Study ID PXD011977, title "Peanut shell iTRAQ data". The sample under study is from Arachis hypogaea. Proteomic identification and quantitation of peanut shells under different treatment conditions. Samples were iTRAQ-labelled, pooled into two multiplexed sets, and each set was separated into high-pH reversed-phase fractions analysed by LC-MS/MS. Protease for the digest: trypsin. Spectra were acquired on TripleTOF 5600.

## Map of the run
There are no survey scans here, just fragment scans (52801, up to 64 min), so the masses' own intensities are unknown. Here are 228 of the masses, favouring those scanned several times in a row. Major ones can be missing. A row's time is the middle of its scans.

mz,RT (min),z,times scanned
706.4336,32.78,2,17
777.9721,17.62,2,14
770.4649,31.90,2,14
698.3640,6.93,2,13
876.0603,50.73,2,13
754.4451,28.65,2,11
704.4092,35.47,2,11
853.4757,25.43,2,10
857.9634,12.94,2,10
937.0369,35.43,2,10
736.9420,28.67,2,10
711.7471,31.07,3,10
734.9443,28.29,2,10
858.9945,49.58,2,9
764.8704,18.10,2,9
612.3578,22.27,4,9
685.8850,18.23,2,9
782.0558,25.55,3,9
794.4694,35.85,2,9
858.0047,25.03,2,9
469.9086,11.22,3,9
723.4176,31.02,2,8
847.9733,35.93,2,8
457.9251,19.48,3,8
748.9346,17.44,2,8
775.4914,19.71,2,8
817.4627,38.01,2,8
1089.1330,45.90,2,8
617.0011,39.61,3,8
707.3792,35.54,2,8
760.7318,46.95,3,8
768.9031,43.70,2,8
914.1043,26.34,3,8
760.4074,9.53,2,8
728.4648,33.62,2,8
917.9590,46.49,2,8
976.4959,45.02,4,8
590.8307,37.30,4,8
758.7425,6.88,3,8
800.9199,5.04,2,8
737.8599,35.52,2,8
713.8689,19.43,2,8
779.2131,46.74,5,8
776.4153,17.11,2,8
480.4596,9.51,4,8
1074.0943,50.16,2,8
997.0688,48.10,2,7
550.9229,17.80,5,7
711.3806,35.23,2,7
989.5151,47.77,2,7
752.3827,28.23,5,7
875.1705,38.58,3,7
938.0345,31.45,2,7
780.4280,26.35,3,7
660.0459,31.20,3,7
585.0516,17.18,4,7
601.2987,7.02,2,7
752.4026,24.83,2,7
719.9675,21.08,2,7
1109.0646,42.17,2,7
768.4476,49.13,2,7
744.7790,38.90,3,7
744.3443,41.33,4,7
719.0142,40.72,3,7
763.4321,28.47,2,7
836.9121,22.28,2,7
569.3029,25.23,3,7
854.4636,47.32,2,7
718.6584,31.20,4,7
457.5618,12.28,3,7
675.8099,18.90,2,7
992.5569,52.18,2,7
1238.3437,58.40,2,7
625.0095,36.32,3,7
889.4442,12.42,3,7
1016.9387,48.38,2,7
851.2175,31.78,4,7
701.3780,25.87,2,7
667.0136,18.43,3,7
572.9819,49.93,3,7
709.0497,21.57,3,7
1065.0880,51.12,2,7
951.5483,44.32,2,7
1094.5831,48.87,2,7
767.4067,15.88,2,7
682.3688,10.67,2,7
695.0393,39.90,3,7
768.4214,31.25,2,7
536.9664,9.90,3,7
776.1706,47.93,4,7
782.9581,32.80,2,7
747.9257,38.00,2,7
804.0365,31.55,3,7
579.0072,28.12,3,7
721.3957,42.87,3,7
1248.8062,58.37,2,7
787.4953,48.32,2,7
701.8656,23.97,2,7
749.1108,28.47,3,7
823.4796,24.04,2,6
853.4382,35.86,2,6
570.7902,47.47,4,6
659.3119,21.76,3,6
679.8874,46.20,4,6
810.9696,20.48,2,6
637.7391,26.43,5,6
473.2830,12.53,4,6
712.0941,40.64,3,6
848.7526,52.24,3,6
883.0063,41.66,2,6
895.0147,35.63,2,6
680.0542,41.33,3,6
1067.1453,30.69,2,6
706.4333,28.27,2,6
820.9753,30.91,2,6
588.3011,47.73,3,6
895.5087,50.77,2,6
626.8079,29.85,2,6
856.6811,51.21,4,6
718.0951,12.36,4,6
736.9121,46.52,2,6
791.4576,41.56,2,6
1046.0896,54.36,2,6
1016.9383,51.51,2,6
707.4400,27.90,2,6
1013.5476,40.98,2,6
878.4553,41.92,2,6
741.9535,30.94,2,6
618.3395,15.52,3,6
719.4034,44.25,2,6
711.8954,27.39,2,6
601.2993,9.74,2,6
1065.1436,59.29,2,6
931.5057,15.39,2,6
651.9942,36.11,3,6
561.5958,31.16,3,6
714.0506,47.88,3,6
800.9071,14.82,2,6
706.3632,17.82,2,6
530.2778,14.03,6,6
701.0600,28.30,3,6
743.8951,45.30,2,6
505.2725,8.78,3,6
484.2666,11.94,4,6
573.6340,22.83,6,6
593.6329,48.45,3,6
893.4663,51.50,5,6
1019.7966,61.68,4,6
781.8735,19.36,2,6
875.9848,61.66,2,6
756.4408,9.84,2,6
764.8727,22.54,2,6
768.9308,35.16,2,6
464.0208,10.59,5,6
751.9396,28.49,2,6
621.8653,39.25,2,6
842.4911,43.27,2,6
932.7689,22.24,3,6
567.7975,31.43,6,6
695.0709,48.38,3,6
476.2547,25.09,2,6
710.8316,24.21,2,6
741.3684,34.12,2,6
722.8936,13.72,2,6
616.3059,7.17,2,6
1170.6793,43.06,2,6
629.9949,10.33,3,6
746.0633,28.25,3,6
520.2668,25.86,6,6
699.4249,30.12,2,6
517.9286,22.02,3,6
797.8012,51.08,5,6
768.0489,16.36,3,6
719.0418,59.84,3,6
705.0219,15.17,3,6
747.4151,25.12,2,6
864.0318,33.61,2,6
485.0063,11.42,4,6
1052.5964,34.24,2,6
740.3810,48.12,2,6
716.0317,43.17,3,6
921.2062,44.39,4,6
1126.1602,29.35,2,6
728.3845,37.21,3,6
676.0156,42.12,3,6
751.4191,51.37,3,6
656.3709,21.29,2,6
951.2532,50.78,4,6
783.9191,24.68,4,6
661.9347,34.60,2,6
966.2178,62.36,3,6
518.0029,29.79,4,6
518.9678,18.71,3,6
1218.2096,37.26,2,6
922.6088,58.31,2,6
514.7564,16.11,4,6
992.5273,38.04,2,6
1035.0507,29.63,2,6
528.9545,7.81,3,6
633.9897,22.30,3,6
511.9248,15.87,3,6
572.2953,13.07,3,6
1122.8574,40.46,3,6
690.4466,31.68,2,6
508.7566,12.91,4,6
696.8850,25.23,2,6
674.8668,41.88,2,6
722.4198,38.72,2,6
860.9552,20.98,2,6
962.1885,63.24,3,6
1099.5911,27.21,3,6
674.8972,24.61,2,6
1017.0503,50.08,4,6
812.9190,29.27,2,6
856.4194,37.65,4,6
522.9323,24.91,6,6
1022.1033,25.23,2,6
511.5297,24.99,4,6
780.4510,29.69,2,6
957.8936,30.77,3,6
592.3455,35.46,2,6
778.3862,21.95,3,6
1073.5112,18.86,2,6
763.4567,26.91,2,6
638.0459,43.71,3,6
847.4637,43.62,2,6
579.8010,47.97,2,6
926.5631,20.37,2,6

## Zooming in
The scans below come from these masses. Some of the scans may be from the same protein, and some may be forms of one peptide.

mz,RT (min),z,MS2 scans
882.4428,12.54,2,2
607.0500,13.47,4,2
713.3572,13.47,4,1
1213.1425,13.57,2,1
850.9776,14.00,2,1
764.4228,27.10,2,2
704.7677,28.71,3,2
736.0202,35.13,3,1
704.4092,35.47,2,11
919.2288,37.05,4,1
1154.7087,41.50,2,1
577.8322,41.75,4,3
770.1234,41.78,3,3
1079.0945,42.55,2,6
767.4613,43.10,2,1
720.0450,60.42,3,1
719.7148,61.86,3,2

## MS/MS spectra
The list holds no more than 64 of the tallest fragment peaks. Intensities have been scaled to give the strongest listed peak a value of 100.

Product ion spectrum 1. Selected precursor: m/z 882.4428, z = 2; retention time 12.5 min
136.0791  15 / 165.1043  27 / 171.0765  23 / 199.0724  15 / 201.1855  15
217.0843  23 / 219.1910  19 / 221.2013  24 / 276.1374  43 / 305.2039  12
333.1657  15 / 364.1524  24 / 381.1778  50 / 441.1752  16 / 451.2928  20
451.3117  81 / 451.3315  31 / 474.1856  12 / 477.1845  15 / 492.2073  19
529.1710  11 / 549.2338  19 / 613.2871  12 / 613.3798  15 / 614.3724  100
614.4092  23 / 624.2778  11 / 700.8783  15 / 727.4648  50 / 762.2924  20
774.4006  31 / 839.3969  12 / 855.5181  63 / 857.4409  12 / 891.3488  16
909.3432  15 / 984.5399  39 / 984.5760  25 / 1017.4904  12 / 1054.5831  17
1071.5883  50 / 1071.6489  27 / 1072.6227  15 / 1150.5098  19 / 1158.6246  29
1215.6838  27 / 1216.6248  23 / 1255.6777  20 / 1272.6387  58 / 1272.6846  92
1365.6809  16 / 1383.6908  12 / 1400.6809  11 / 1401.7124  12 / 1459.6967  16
Candidate: TDFQGGSSEQLYK[iTRAQ8plex] 0.99
Source protein: persulfide dioxygenase (Ahy_A07g037014, A0A445CHM7)
Explained peaks: 451.31: y1; 614.37: y2; 727.46: y3; 855.52: y4; 984.58: y5; 1071.59: y6; 1158.62: y7; 1272.68: y9; 700.88: y10^2+; 774.40: y11^2+; 217.08: b2; 364.15: b3; 492.21: b4; 549.23: b5; 909.34: b9; 1150.51: b11; 1054.58: y6-17; 1383.69: y10-17; 199.07: b2-18; 762.29: b8-18; 891.35: b9-18

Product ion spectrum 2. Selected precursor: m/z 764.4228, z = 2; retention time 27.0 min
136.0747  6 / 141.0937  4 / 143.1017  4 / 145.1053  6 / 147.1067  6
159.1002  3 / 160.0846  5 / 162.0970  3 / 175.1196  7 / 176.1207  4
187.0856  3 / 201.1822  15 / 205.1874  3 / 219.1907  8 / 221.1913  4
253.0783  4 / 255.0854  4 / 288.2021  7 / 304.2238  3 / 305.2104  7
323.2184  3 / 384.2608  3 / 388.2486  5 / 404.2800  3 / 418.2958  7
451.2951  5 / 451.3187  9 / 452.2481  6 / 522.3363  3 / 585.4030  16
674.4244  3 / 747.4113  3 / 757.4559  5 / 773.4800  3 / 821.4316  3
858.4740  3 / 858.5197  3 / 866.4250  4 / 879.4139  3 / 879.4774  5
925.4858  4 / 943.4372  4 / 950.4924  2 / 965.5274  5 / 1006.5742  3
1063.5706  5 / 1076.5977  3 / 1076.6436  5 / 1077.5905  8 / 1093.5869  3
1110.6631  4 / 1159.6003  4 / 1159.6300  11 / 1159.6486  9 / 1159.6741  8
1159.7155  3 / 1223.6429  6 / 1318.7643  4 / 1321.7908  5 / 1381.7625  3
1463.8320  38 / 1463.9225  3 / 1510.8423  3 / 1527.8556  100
Candidate: [iTRAQ8plex]-M[Oxidation]AFTGDALLIR 0.90
Source protein: persulfide dioxygenase (Ahy_A07g037014, A0A445CHM7)
Explained peaks: 175.12: y1; 288.20: y2; 585.40: y5; 757.46: y7; 858.52: y8; 1076.60: y10; 452.25: b1; 943.44: b6; 384.26: y3-17; 950.49: b7-64; 1063.57: b8-64; 1527.86: precursor; 305.21: cleaved tag

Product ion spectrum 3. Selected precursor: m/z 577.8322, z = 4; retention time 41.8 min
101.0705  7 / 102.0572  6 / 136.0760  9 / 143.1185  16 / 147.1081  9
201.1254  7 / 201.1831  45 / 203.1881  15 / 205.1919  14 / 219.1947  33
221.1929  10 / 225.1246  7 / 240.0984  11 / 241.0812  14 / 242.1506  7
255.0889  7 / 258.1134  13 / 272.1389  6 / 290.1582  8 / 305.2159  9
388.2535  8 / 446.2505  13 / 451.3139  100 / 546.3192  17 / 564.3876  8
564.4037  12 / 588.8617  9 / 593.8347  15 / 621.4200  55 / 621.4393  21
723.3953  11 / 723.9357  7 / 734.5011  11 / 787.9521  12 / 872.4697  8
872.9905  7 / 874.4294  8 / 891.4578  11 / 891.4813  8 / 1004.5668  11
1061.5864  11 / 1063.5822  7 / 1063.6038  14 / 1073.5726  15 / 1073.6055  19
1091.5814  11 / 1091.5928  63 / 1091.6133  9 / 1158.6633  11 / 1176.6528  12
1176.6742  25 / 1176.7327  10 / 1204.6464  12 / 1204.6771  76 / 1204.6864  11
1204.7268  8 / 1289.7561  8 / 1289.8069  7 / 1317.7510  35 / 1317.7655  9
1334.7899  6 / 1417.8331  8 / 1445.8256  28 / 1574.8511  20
Candidate: [iTRAQ8plex]-TVDRDLSLIQELGLK[iTRAQ8plex] 0.99
Source protein: persulfide dioxygenase (Ahy_A07g037014, A0A445CHM7)
Explained peaks: 451.31: y1; 564.40: y2; 621.42: y3; 734.50: y4; 891.48: b5; 446.25: b5^2+; 1004.57: b6; 1091.59: b7; 1204.69: b8; 1317.77: b9; 1445.83: b10; 1574.85: b11; 787.95: b11^2+; 872.99: b13^2+; 1073.61: b7-18; 593.83: b8-18^2+; 1063.60: a7; 1417.83: a10; 101.07: imm Q

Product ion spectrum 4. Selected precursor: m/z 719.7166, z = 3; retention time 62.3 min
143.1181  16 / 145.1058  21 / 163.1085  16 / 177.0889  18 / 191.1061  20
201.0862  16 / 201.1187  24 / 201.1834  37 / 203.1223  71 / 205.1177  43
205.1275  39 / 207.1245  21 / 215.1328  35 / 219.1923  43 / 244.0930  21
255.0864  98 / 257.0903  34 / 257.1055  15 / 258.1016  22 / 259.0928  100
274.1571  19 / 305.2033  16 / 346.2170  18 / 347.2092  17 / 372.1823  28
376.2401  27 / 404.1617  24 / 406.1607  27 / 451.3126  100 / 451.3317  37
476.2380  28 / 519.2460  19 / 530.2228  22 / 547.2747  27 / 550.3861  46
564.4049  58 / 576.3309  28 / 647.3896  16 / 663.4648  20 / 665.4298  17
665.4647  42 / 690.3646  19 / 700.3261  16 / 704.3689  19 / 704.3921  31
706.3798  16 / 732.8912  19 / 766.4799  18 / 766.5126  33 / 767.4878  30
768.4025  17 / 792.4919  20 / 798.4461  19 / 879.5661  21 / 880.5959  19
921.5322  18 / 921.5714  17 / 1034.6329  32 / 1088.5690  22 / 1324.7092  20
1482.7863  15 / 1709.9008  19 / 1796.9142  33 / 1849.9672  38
Candidate: [iTRAQ8plex]-AEAQIGVDVHSALNSALTG 0.99
Source protein: ATP synthase subunit delta', mitochondrial (DS421_19g648370, A0A6B9V7J1)
Explained peaks: 177.09: y2; 576.33: b3; 704.39: b4; 1088.57: b8; 1324.71: b10; 706.38: b11^2+; 1482.79: b12; 798.45: b13^2+; 1709.90: b14; 1796.91: b15; 732.89: b12-18^2+; 1849.97: b16-18

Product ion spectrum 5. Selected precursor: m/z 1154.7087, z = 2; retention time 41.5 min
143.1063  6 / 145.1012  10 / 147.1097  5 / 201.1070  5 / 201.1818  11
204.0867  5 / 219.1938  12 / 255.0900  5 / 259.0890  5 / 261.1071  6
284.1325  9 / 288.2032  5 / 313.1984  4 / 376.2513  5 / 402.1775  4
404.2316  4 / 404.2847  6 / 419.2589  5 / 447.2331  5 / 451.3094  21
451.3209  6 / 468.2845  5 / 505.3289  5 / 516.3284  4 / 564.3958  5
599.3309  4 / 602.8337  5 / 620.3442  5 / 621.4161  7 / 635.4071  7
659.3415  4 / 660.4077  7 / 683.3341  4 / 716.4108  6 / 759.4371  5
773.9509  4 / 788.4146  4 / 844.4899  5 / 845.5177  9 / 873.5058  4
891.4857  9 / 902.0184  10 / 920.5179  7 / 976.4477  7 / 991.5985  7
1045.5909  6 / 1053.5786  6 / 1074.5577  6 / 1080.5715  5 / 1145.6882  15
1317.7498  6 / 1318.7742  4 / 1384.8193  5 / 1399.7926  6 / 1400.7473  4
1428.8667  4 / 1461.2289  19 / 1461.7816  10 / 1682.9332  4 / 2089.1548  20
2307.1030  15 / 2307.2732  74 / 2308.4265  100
The same neutral mass as scan 3, in a different charge state and at about the same time. The peaks in common include scan 3's b5, b9, y1, y2 and y3.
Candidate: [iTRAQ8plex]-TVDRDLSLIQELGLK[iTRAQ8plex] 0.99
Source protein: persulfide dioxygenase (Ahy_A07g037014, A0A445CHM7)
Explained peaks: 451.32: y1; 564.40: y2; 621.42: y3; 991.60: y6; 505.33: b2; 620.34: b3; 891.49: b5; 602.83: b8^2+; 1317.75: b9; 844.49: b12^2+; 845.52: y5-18; 759.44: b4-17; 1074.56: b7-17; 920.52: b14-18^2+; 1145.69: precursor-18^2+

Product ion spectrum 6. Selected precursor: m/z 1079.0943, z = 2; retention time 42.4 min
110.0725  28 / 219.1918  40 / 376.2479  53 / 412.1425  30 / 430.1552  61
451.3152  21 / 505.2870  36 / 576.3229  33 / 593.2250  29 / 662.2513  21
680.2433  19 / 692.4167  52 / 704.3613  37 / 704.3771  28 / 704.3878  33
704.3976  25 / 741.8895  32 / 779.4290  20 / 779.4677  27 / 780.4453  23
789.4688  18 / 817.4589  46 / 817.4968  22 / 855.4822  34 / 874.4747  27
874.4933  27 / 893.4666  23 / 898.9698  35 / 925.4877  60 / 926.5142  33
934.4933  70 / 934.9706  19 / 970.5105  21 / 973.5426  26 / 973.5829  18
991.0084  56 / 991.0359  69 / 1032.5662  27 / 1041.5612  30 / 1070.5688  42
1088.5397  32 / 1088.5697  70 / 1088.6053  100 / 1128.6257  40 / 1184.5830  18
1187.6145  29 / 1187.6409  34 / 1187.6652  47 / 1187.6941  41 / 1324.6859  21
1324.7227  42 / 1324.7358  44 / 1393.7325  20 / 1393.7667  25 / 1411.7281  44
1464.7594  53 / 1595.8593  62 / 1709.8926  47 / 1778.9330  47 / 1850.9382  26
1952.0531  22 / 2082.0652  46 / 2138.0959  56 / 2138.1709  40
Same neutral mass as scan 4, at another charge, but 20 min earlier. Recurring here: scan 4's b3, b4, b10 and b14.
Candidate: [iTRAQ8plex]-AEAQIGVDVHSALNSALTG 0.99
Source protein: ATP synthase subunit delta', mitochondrial (DS421_19g648370, A0A6B9V7J1)
Explained peaks: 970.51: y10; 1184.58: y12; 376.25: b1; 505.29: b2; 576.32: b3; 704.39: b4; 817.46: b5; 874.49: b6; 973.54: b7; 1088.61: b8; 1187.67: b9; 1324.72: b10; 1411.73: b11; 741.89: b12^2+; 1595.86: b13; 1709.89: b14; 898.97: b15^2+; 934.49: b16^2+; 991.04: b17^2+; 2082.07: b18; 1041.56: b18^2+; 1393.73: b11-18; 1464.76: b12-18; 1778.93: b15-18; 1850.94: b16-17; 925.49: b16-18^2+; 1032.57: b18-18^2+; 789.47: a5; 1070.57: precursor-17^2+; 110.07: imm H

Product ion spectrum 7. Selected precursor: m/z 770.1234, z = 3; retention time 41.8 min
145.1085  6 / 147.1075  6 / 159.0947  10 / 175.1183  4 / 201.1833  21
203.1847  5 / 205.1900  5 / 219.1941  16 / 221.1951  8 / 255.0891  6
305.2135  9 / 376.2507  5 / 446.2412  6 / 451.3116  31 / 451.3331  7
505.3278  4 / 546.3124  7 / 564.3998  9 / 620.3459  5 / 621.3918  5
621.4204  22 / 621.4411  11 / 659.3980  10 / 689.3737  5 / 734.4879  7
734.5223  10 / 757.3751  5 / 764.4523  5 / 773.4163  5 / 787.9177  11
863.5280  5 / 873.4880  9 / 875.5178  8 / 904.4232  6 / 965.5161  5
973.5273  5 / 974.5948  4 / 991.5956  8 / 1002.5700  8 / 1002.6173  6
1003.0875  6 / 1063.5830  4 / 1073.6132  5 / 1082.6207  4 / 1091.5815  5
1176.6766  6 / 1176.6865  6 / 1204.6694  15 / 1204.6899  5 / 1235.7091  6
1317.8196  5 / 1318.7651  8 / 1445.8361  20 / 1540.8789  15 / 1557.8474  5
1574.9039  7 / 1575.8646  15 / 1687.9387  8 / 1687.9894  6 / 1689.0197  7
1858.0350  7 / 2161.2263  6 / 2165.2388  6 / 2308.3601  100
Same neutral mass as scan 3, at another charge and at about the same time. The peaks in common include scan 3's b5^2+, b7, b8, b10, y1, y2 and y3.
Candidate: [iTRAQ8plex]-TVDRDLSLIQELGLK[iTRAQ8plex] 0.99
Source protein: persulfide dioxygenase (Ahy_A07g037014, A0A445CHM7)
Explained peaks: 451.31: y1; 564.40: y2; 621.42: y3; 734.52: y4; 991.60: y6; 1689.02: y12; 505.33: b2; 620.35: b3; 446.24: b5^2+; 1091.58: b7; 546.31: b7^2+; 1204.69: b8; 659.40: b9^2+; 1445.84: b10; 1687.94: b12; 1858.04: b14; 974.59: y6-17; 873.49: b5-18; 1557.85: b11-17; 1176.69: a8; 764.45: precursor-17^3+; 2308.36: precursor; 305.21: cleaved tag

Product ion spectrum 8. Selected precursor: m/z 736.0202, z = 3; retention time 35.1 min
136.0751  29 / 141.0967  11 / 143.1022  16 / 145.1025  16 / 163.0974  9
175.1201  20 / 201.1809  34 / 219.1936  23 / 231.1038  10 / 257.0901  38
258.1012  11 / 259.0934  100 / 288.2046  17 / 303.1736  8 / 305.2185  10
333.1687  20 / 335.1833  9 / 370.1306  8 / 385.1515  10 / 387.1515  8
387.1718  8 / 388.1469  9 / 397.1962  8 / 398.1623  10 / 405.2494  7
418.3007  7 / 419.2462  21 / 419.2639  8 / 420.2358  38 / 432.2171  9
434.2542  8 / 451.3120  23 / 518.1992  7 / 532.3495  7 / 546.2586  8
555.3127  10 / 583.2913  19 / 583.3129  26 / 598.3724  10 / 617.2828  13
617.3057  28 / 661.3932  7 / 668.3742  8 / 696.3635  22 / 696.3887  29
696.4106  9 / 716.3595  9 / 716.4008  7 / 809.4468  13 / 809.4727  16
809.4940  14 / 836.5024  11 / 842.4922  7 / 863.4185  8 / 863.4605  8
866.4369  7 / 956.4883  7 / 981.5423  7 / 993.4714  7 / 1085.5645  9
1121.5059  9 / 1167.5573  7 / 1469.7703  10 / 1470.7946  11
Candidate: [iTRAQ8plex]-DYLLM[Oxidation]EEEFVANQER 0.99
Source protein: AAA+ ATPase domain-containing protein (Ahy_A06g027839, A0A445CPZ1)
Explained peaks: 175.12: y1; 432.22: y3; 546.26: y4; 617.31: y5; 716.36: y6; 1121.51: y9; 420.24: b1; 583.31: b2; 696.39: b3; 809.47: b4; 956.49: b5; 1085.56: b6; 617.28: y10-17^2+; 555.31: a2; 136.08: imm Y

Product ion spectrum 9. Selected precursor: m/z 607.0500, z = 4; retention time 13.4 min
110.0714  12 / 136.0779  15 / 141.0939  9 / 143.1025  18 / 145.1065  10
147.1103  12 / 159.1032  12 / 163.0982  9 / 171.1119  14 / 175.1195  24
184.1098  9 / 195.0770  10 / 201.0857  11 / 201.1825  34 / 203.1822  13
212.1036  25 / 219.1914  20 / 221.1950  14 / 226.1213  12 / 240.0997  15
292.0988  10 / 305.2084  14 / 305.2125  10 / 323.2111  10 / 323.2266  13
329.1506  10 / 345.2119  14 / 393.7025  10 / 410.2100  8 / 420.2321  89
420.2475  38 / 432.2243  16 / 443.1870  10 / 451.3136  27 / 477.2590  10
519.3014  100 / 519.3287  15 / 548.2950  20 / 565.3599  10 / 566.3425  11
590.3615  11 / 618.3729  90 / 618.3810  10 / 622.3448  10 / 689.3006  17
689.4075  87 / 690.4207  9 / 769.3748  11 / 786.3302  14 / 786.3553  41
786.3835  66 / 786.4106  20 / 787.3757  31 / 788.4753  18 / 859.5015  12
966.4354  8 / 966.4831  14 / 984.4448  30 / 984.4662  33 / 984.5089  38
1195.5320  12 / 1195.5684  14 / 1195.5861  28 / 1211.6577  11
Candidate: [iTRAQ8plex]-DVVAVAEQNPNPTPQEQER 0.99
Source protein: CRAL-TRIO domain-containing protein (Ahy_B03g067310, A0A445A6E5)
Explained peaks: 175.12: y1; 432.22: y3; 786.38: y6; 984.47: y8; 1195.57: y10; 420.23: b1; 519.30: b2; 618.37: b3; 689.41: b4; 788.48: b5; 859.50: b6; 966.48: y8-18; 171.11: int VA; 201.09: int AE; 212.10: int NP; 443.19: int AEQN; 305.21: cleaved tag

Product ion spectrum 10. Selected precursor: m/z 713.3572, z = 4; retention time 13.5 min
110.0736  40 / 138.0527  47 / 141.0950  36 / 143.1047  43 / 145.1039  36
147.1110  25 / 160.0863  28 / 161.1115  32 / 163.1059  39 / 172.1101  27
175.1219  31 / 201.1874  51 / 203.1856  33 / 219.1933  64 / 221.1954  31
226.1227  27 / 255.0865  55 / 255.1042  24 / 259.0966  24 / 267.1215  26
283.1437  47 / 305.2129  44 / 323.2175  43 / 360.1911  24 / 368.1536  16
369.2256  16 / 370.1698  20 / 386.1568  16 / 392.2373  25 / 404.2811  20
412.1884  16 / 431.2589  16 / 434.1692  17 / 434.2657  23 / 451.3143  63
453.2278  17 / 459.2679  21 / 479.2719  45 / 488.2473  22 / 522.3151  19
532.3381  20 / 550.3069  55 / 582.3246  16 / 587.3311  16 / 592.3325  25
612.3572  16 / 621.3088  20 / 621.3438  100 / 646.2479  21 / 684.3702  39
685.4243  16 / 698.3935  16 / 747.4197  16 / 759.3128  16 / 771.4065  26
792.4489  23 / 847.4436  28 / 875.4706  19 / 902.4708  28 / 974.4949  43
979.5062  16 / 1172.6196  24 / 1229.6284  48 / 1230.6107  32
Candidate: [iTRAQ8plex]-SSAAPGQPSGQVLHGAAGAMSPQVQGR 0.90
Source protein: Transcriptional corepressor LEUNIG (Ahy_A06g030354, A0A445CW19)
Explained peaks: 175.12: y1; 459.27: y4; 587.33: y5; 684.37: y6; 771.41: y7; 1229.63: y13; 974.49: y20^2+; 392.24: b1; 479.27: b2; 550.31: b3; 621.34: b4; 875.47: b16^2+; 902.47: b17-17^2+; 522.32: a3; 370.17: int GQPS; 582.32: int PSGQVL; 110.07: imm H; 305.21: cleaved tag

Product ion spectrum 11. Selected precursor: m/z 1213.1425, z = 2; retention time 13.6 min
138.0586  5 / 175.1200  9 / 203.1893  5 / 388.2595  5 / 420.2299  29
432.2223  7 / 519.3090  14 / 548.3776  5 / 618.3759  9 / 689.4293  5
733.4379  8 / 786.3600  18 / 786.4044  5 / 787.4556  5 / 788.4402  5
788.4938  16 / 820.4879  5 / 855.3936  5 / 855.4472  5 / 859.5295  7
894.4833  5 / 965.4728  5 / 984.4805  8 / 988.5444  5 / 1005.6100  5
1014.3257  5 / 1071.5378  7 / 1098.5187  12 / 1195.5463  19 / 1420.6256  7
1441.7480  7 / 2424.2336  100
Same neutral mass as scan 9, in a different charge state and at about the same time. Shared peaks include that scan's b2, b3, b5, y1, y3 and y8.
Candidate: [iTRAQ8plex]-DVVAVAEQNPNPTPQEQER 0.99
Source protein: CRAL-TRIO domain-containing protein (Ahy_B03g067310, A0A445A6E5)
Explained peaks: 175.12: y1; 432.22: y3; 786.36: y6; 984.48: y8; 1098.52: y9; 519.31: b2; 618.38: b3; 788.49: b5; 859.53: b6; 988.54: b7; 1441.75: b11; 1420.63: y12-17

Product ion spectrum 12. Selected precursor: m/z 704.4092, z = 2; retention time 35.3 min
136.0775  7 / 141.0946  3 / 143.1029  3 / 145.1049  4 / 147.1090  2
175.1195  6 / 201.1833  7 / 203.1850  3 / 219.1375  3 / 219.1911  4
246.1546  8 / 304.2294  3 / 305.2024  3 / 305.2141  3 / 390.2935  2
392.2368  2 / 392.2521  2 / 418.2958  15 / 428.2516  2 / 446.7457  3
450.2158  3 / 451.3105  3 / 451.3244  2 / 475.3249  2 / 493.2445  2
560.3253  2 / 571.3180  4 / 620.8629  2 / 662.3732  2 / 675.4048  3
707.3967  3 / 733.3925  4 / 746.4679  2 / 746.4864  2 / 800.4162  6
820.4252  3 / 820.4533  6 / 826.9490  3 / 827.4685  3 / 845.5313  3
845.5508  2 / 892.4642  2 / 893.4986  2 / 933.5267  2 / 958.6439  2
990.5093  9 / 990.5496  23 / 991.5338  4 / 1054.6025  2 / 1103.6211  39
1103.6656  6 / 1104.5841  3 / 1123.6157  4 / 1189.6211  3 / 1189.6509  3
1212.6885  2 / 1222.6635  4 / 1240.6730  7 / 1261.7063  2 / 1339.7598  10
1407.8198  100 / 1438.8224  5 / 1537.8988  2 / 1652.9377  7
Candidate: [iTRAQ8plex]-LGLSAVIMGSR 0.99
Source protein: UspA domain-containing protein (Ahy_A03g014862, A0A445DYS8)
Explained peaks: 175.12: y1; 450.22: y4; 662.37: y6; 733.39: y7; 820.43: y8; 933.53: y9; 990.55: y10; 418.30: b1; 475.32: b2; 746.47: b5; 845.53: b6; 305.21: cleaved tag

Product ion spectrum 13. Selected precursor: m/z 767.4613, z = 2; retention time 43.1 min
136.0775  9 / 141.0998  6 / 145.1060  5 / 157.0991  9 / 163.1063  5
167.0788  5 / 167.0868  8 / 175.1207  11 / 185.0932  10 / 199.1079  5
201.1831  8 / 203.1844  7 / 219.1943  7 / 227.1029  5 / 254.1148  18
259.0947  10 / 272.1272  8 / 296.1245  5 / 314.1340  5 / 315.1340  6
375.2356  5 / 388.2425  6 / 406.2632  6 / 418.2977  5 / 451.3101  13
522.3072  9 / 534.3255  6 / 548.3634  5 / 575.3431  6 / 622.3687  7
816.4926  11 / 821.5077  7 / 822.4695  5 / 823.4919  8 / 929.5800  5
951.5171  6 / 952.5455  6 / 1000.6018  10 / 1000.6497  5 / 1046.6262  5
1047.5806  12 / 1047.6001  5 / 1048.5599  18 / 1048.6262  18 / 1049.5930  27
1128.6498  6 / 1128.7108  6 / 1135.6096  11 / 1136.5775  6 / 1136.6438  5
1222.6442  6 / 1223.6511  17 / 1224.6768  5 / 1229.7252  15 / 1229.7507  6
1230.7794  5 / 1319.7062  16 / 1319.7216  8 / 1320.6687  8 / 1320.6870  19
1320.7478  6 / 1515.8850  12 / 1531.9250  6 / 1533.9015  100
Candidate: [iTRAQ8plex]-TQALGAISSLIR 0.90
Source protein: TOG domain-containing protein (Ahy_A02g007134, A0A445EBJ3)
Explained peaks: 175.12: y1; 575.34: y5; 816.49: y8; 929.58: y9; 1000.60: y10; 406.26: b1; 534.33: b2; 1046.63: b8; 1229.73: b10-17

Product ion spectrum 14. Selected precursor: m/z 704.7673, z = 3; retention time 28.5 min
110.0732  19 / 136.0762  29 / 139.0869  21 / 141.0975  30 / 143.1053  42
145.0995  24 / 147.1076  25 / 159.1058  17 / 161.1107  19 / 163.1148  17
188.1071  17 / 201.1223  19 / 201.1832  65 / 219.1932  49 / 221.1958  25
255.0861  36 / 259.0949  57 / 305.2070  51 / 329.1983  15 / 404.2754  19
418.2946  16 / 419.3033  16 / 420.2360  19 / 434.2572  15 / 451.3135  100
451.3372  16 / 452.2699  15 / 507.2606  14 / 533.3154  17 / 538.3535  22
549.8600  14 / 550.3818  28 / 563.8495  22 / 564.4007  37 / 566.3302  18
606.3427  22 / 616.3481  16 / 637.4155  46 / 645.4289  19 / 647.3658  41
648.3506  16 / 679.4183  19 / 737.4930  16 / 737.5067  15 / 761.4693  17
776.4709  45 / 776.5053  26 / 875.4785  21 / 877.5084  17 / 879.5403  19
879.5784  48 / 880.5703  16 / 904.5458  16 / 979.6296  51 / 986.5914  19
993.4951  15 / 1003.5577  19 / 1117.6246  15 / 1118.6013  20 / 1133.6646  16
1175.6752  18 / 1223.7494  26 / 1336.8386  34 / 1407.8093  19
Candidate: [iTRAQ8plex]-K[iTRAQ8plex]IEFPLPDIK[iTRAQ8plex] 0.99
Source protein: AAA+ ATPase domain-containing protein (Ahy_A06g027839, A0A445CPZ1)
Explained peaks: 451.31: y1; 564.40: y2; 679.42: y3; 776.47: y4; 986.59: y6; 1133.66: y7; 737.51: b1; 979.63: b3; 563.85: b4^2+; 1223.75: b5; 1336.84: b6; 305.21: cleaved tag

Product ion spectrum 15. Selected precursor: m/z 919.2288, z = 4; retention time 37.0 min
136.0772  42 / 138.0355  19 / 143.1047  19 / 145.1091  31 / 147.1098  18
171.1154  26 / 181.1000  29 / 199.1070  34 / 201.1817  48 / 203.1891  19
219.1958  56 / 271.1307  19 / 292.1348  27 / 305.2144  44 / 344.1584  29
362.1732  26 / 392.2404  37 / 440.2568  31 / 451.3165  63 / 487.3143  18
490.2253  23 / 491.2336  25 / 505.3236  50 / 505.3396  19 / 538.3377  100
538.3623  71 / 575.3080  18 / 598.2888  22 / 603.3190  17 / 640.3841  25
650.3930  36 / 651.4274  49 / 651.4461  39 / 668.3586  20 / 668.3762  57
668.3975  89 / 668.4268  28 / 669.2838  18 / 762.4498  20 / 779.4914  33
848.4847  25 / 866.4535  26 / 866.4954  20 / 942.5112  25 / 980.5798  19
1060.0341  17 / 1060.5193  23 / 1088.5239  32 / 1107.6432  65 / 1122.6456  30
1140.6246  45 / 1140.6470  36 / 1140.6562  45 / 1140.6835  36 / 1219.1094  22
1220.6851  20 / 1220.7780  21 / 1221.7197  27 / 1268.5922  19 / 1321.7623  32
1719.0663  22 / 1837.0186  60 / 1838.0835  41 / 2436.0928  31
Candidate: unknown

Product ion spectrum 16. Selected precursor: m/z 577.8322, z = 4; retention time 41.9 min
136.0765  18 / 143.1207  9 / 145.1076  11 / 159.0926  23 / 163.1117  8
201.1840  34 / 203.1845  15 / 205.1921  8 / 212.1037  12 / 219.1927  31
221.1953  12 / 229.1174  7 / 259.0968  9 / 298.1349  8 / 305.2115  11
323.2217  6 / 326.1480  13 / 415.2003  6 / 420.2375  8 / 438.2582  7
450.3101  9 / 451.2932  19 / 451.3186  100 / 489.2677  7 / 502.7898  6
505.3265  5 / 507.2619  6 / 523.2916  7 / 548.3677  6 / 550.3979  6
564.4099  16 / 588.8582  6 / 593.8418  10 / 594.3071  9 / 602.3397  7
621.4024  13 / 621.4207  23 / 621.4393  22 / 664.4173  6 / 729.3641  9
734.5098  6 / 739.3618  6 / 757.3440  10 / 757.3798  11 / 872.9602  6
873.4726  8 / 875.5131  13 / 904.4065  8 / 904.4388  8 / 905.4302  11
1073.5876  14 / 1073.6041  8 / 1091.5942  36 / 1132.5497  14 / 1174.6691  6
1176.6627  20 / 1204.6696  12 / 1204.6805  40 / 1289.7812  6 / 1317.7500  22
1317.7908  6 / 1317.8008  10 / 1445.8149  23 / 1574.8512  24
Same precursor as scan 3 and at about the same time. Shared peaks include scan 3's b8, b9, b10, b11, y1, y2, y3 and y4.
Candidate: [iTRAQ8plex]-TVDRDLSLIQELGLK[iTRAQ8plex] 0.99
Source protein: persulfide dioxygenase (Ahy_A07g037014, A0A445CHM7)
Explained peaks: 451.32: y1; 564.41: y2; 621.42: y3; 734.51: y4; 505.33: b2; 502.79: b6^2+; 1091.59: b7; 1204.68: b8; 1317.75: b9; 1445.81: b10; 1574.85: b11; 602.34: b3-18; 873.47: b5-18; 1073.59: b7-18; 593.84: b8-18^2+; 305.21: cleaved tag

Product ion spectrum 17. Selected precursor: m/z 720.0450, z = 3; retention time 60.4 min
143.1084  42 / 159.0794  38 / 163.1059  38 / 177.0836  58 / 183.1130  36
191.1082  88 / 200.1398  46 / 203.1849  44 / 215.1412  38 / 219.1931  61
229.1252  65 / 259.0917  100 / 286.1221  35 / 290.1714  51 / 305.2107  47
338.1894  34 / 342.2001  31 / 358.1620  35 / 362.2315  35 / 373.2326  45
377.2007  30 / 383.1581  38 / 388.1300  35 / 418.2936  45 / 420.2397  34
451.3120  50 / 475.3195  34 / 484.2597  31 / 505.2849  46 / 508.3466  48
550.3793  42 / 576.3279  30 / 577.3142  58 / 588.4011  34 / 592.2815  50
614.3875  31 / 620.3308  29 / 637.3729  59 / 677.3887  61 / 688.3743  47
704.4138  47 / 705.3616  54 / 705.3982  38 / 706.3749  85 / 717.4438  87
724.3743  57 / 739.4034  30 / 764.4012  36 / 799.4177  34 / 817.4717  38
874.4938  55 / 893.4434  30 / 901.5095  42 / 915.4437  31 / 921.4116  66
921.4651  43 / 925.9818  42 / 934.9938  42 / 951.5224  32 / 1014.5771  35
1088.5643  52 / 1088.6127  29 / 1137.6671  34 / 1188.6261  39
Candidate: [iTRAQ8plex]-AEAQIGVDVHSALN[Deamidated]SALTG 0.45 / [iTRAQ8plex]-AEAQIGVDVHSALNSALTG selected as M+1 0.05 / other 0.50
The 1 Da shift has two readings: isotope or deamidation.
Source protein: ATP synthase subunit delta', mitochondrial (DS421_19g648370, A0A6B9V7J1), if the peptide is right
Explained peaks (best match): 177.08: y2; 290.17: y3; 505.28: b2; 576.33: b3; 817.47: b5; 874.49: b6; 706.37: b11^2+; 934.99: b16^2+; 159.08: y2-18; 925.98: b16-18^2+; 305.21: cleaved tag

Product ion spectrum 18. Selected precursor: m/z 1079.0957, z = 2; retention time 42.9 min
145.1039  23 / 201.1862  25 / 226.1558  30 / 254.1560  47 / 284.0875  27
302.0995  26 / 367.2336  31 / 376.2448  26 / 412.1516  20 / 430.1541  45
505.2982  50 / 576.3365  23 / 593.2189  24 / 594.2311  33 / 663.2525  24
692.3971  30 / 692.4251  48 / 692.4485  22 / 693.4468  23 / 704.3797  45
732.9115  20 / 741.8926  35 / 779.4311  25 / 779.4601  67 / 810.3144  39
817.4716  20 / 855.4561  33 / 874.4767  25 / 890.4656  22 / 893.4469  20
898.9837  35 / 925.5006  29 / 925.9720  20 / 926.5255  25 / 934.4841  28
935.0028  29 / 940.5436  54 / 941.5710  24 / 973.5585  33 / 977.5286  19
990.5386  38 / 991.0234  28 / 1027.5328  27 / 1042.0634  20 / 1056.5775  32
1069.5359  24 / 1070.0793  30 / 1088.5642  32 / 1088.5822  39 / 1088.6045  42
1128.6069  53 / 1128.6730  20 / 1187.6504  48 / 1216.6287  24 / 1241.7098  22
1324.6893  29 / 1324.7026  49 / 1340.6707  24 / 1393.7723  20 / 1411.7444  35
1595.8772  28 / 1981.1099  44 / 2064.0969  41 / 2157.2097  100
Same precursor as scan 6. The peaks in common include scan 6's b9, b10, b11, b12^2+, b13, b15^2+, b16^2+ and b17^2+.
Candidate: [iTRAQ8plex]-AEAQIGVDVHSALNSALTG 0.99
Source protein: ATP synthase subunit delta', mitochondrial (DS421_19g648370, A0A6B9V7J1)
Explained peaks: 1340.67: y14; 376.24: b1; 505.30: b2; 576.34: b3; 704.38: b4; 817.47: b5; 874.48: b6; 973.56: b7; 1088.58: b8; 1187.65: b9; 1324.70: b10; 1411.74: b11; 741.89: b12^2+; 1595.88: b13; 855.46: b14^2+; 898.98: b15^2+; 934.48: b16^2+; 991.02: b17^2+; 890.47: b15-17^2+; 925.50: b16-18^2+; 925.97: b16-17^2+; 2064.10: b18-18; 1070.08: precursor-18^2+

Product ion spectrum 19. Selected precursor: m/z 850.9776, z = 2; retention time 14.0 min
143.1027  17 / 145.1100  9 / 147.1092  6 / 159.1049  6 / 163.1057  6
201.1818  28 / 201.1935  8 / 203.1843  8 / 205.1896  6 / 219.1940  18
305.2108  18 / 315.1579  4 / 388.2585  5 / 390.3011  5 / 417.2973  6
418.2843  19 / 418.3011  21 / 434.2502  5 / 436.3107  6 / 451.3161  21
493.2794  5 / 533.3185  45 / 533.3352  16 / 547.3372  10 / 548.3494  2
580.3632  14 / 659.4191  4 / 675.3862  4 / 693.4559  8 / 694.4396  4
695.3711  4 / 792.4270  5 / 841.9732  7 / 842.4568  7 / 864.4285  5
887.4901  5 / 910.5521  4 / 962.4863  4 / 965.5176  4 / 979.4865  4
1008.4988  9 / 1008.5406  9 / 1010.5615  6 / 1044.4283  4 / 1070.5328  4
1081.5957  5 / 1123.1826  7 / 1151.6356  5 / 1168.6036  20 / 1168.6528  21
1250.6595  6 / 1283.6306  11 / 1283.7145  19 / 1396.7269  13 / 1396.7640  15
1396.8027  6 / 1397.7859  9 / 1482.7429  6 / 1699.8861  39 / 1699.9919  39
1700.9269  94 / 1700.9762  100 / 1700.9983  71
Candidate: [iTRAQ8plex]-LN[Deamidated]SATTDLEK[iTRAQ8plex] 0.99
Source protein: ATP synthase subunit delta', mitochondrial (DS421_19g648370, A0A6B9V7J1)
Explained peaks: 451.32: y1; 580.36: y2; 693.46: y3; 1010.56: y6; 1081.60: y7; 1168.65: y8; 418.30: b1; 533.32: b2; 792.43: b5; 1008.50: b7; 1250.66: b9; 390.30: a1; 841.97: precursor-18^2+; 842.46: precursor-17^2+; 305.21: cleaved tag

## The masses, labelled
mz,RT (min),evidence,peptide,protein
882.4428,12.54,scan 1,TDFQGGSSEQLYK[iTRAQ8plex],persulfide dioxygenase (A0A445CHM7)
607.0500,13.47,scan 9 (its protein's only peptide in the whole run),[iTRAQ8plex]-DVVAVAEQNPNPTPQEQER,CRAL-TRIO domain-containing protein (A0A445A6E5) (rests on one peptide)
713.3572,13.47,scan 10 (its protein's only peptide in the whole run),[iTRAQ8plex]-SSAAPGQPSGQVLHGAAGAMSPQVQGR,Transcriptional corepressor LEUNIG (A0A445CW19) (rests on one peptide)
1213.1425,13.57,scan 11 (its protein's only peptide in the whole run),[iTRAQ8plex]-DVVAVAEQNPNPTPQEQER,CRAL-TRIO domain-containing protein (A0A445A6E5) (rests on one peptide)
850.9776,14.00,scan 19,[iTRAQ8plex]-LN[Deamidated]SATTDLEK[iTRAQ8plex],"ATP synthase subunit delta', mitochondrial (A0A6B9V7J1)"
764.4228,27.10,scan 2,[iTRAQ8plex]-M[Oxidation]AFTGDALLIR,persulfide dioxygenase (A0A445CHM7)
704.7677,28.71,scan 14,[iTRAQ8plex]-K[iTRAQ8plex]IEFPLPDIK[iTRAQ8plex],AAA+ ATPase domain-containing protein (A0A445CPZ1)
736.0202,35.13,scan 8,[iTRAQ8plex]-DYLLM[Oxidation]EEEFVANQER,AAA+ ATPase domain-containing protein (A0A445CPZ1)
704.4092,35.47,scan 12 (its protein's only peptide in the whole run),[iTRAQ8plex]-LGLSAVIMGSR,UspA domain-containing protein (A0A445DYS8) (rests on one peptide)
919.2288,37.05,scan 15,unknown,-
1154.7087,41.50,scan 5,[iTRAQ8plex]-TVDRDLSLIQELGLK[iTRAQ8plex],persulfide dioxygenase (A0A445CHM7)
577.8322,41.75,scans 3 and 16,[iTRAQ8plex]-TVDRDLSLIQELGLK[iTRAQ8plex],persulfide dioxygenase (A0A445CHM7)
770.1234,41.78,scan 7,[iTRAQ8plex]-TVDRDLSLIQELGLK[iTRAQ8plex],persulfide dioxygenase (A0A445CHM7)
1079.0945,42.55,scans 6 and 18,[iTRAQ8plex]-AEAQIGVDVHSALNSALTG,"ATP synthase subunit delta', mitochondrial (A0A6B9V7J1)"
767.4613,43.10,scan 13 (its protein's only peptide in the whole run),[iTRAQ8plex]-TQALGAISSLIR,TOG domain-containing protein (A0A445EBJ3) (rests on one peptide)
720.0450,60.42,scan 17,[iTRAQ8plex]-AEAQIGVDVHSALN[Deamidated]SALTG (only a guess),"ATP synthase subunit delta', mitochondrial (A0A6B9V7J1), if the peptide is right"
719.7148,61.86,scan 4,[iTRAQ8plex]-AEAQIGVDVHSALNSALTG,"ATP synthase subunit delta', mitochondrial (A0A6B9V7J1)"

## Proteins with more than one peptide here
- Scans 1, 2, 3, 5, 7 and 16: 3 peptides of persulfide dioxygenase (Ahy_A07g037014, A0A445CHM7). These scans cover residues 93-107, 191-201 and 206-218 of its 312 residues.
- Scans 4, 6, 18 and 19: 2 peptides of ATP synthase subunit delta', mitochondrial (DS421_19g648370, A0A6B9V7J1). These scans cover residues 172-200 of its 200 residues. Scan 17 may belong here too.
- Scans 8 and 14: 2 peptides of AAA+ ATPase domain-containing protein (Ahy_A06g027839, A0A445CPZ1). These scans cover residues 76-90 and 356-365 of its 446 residues.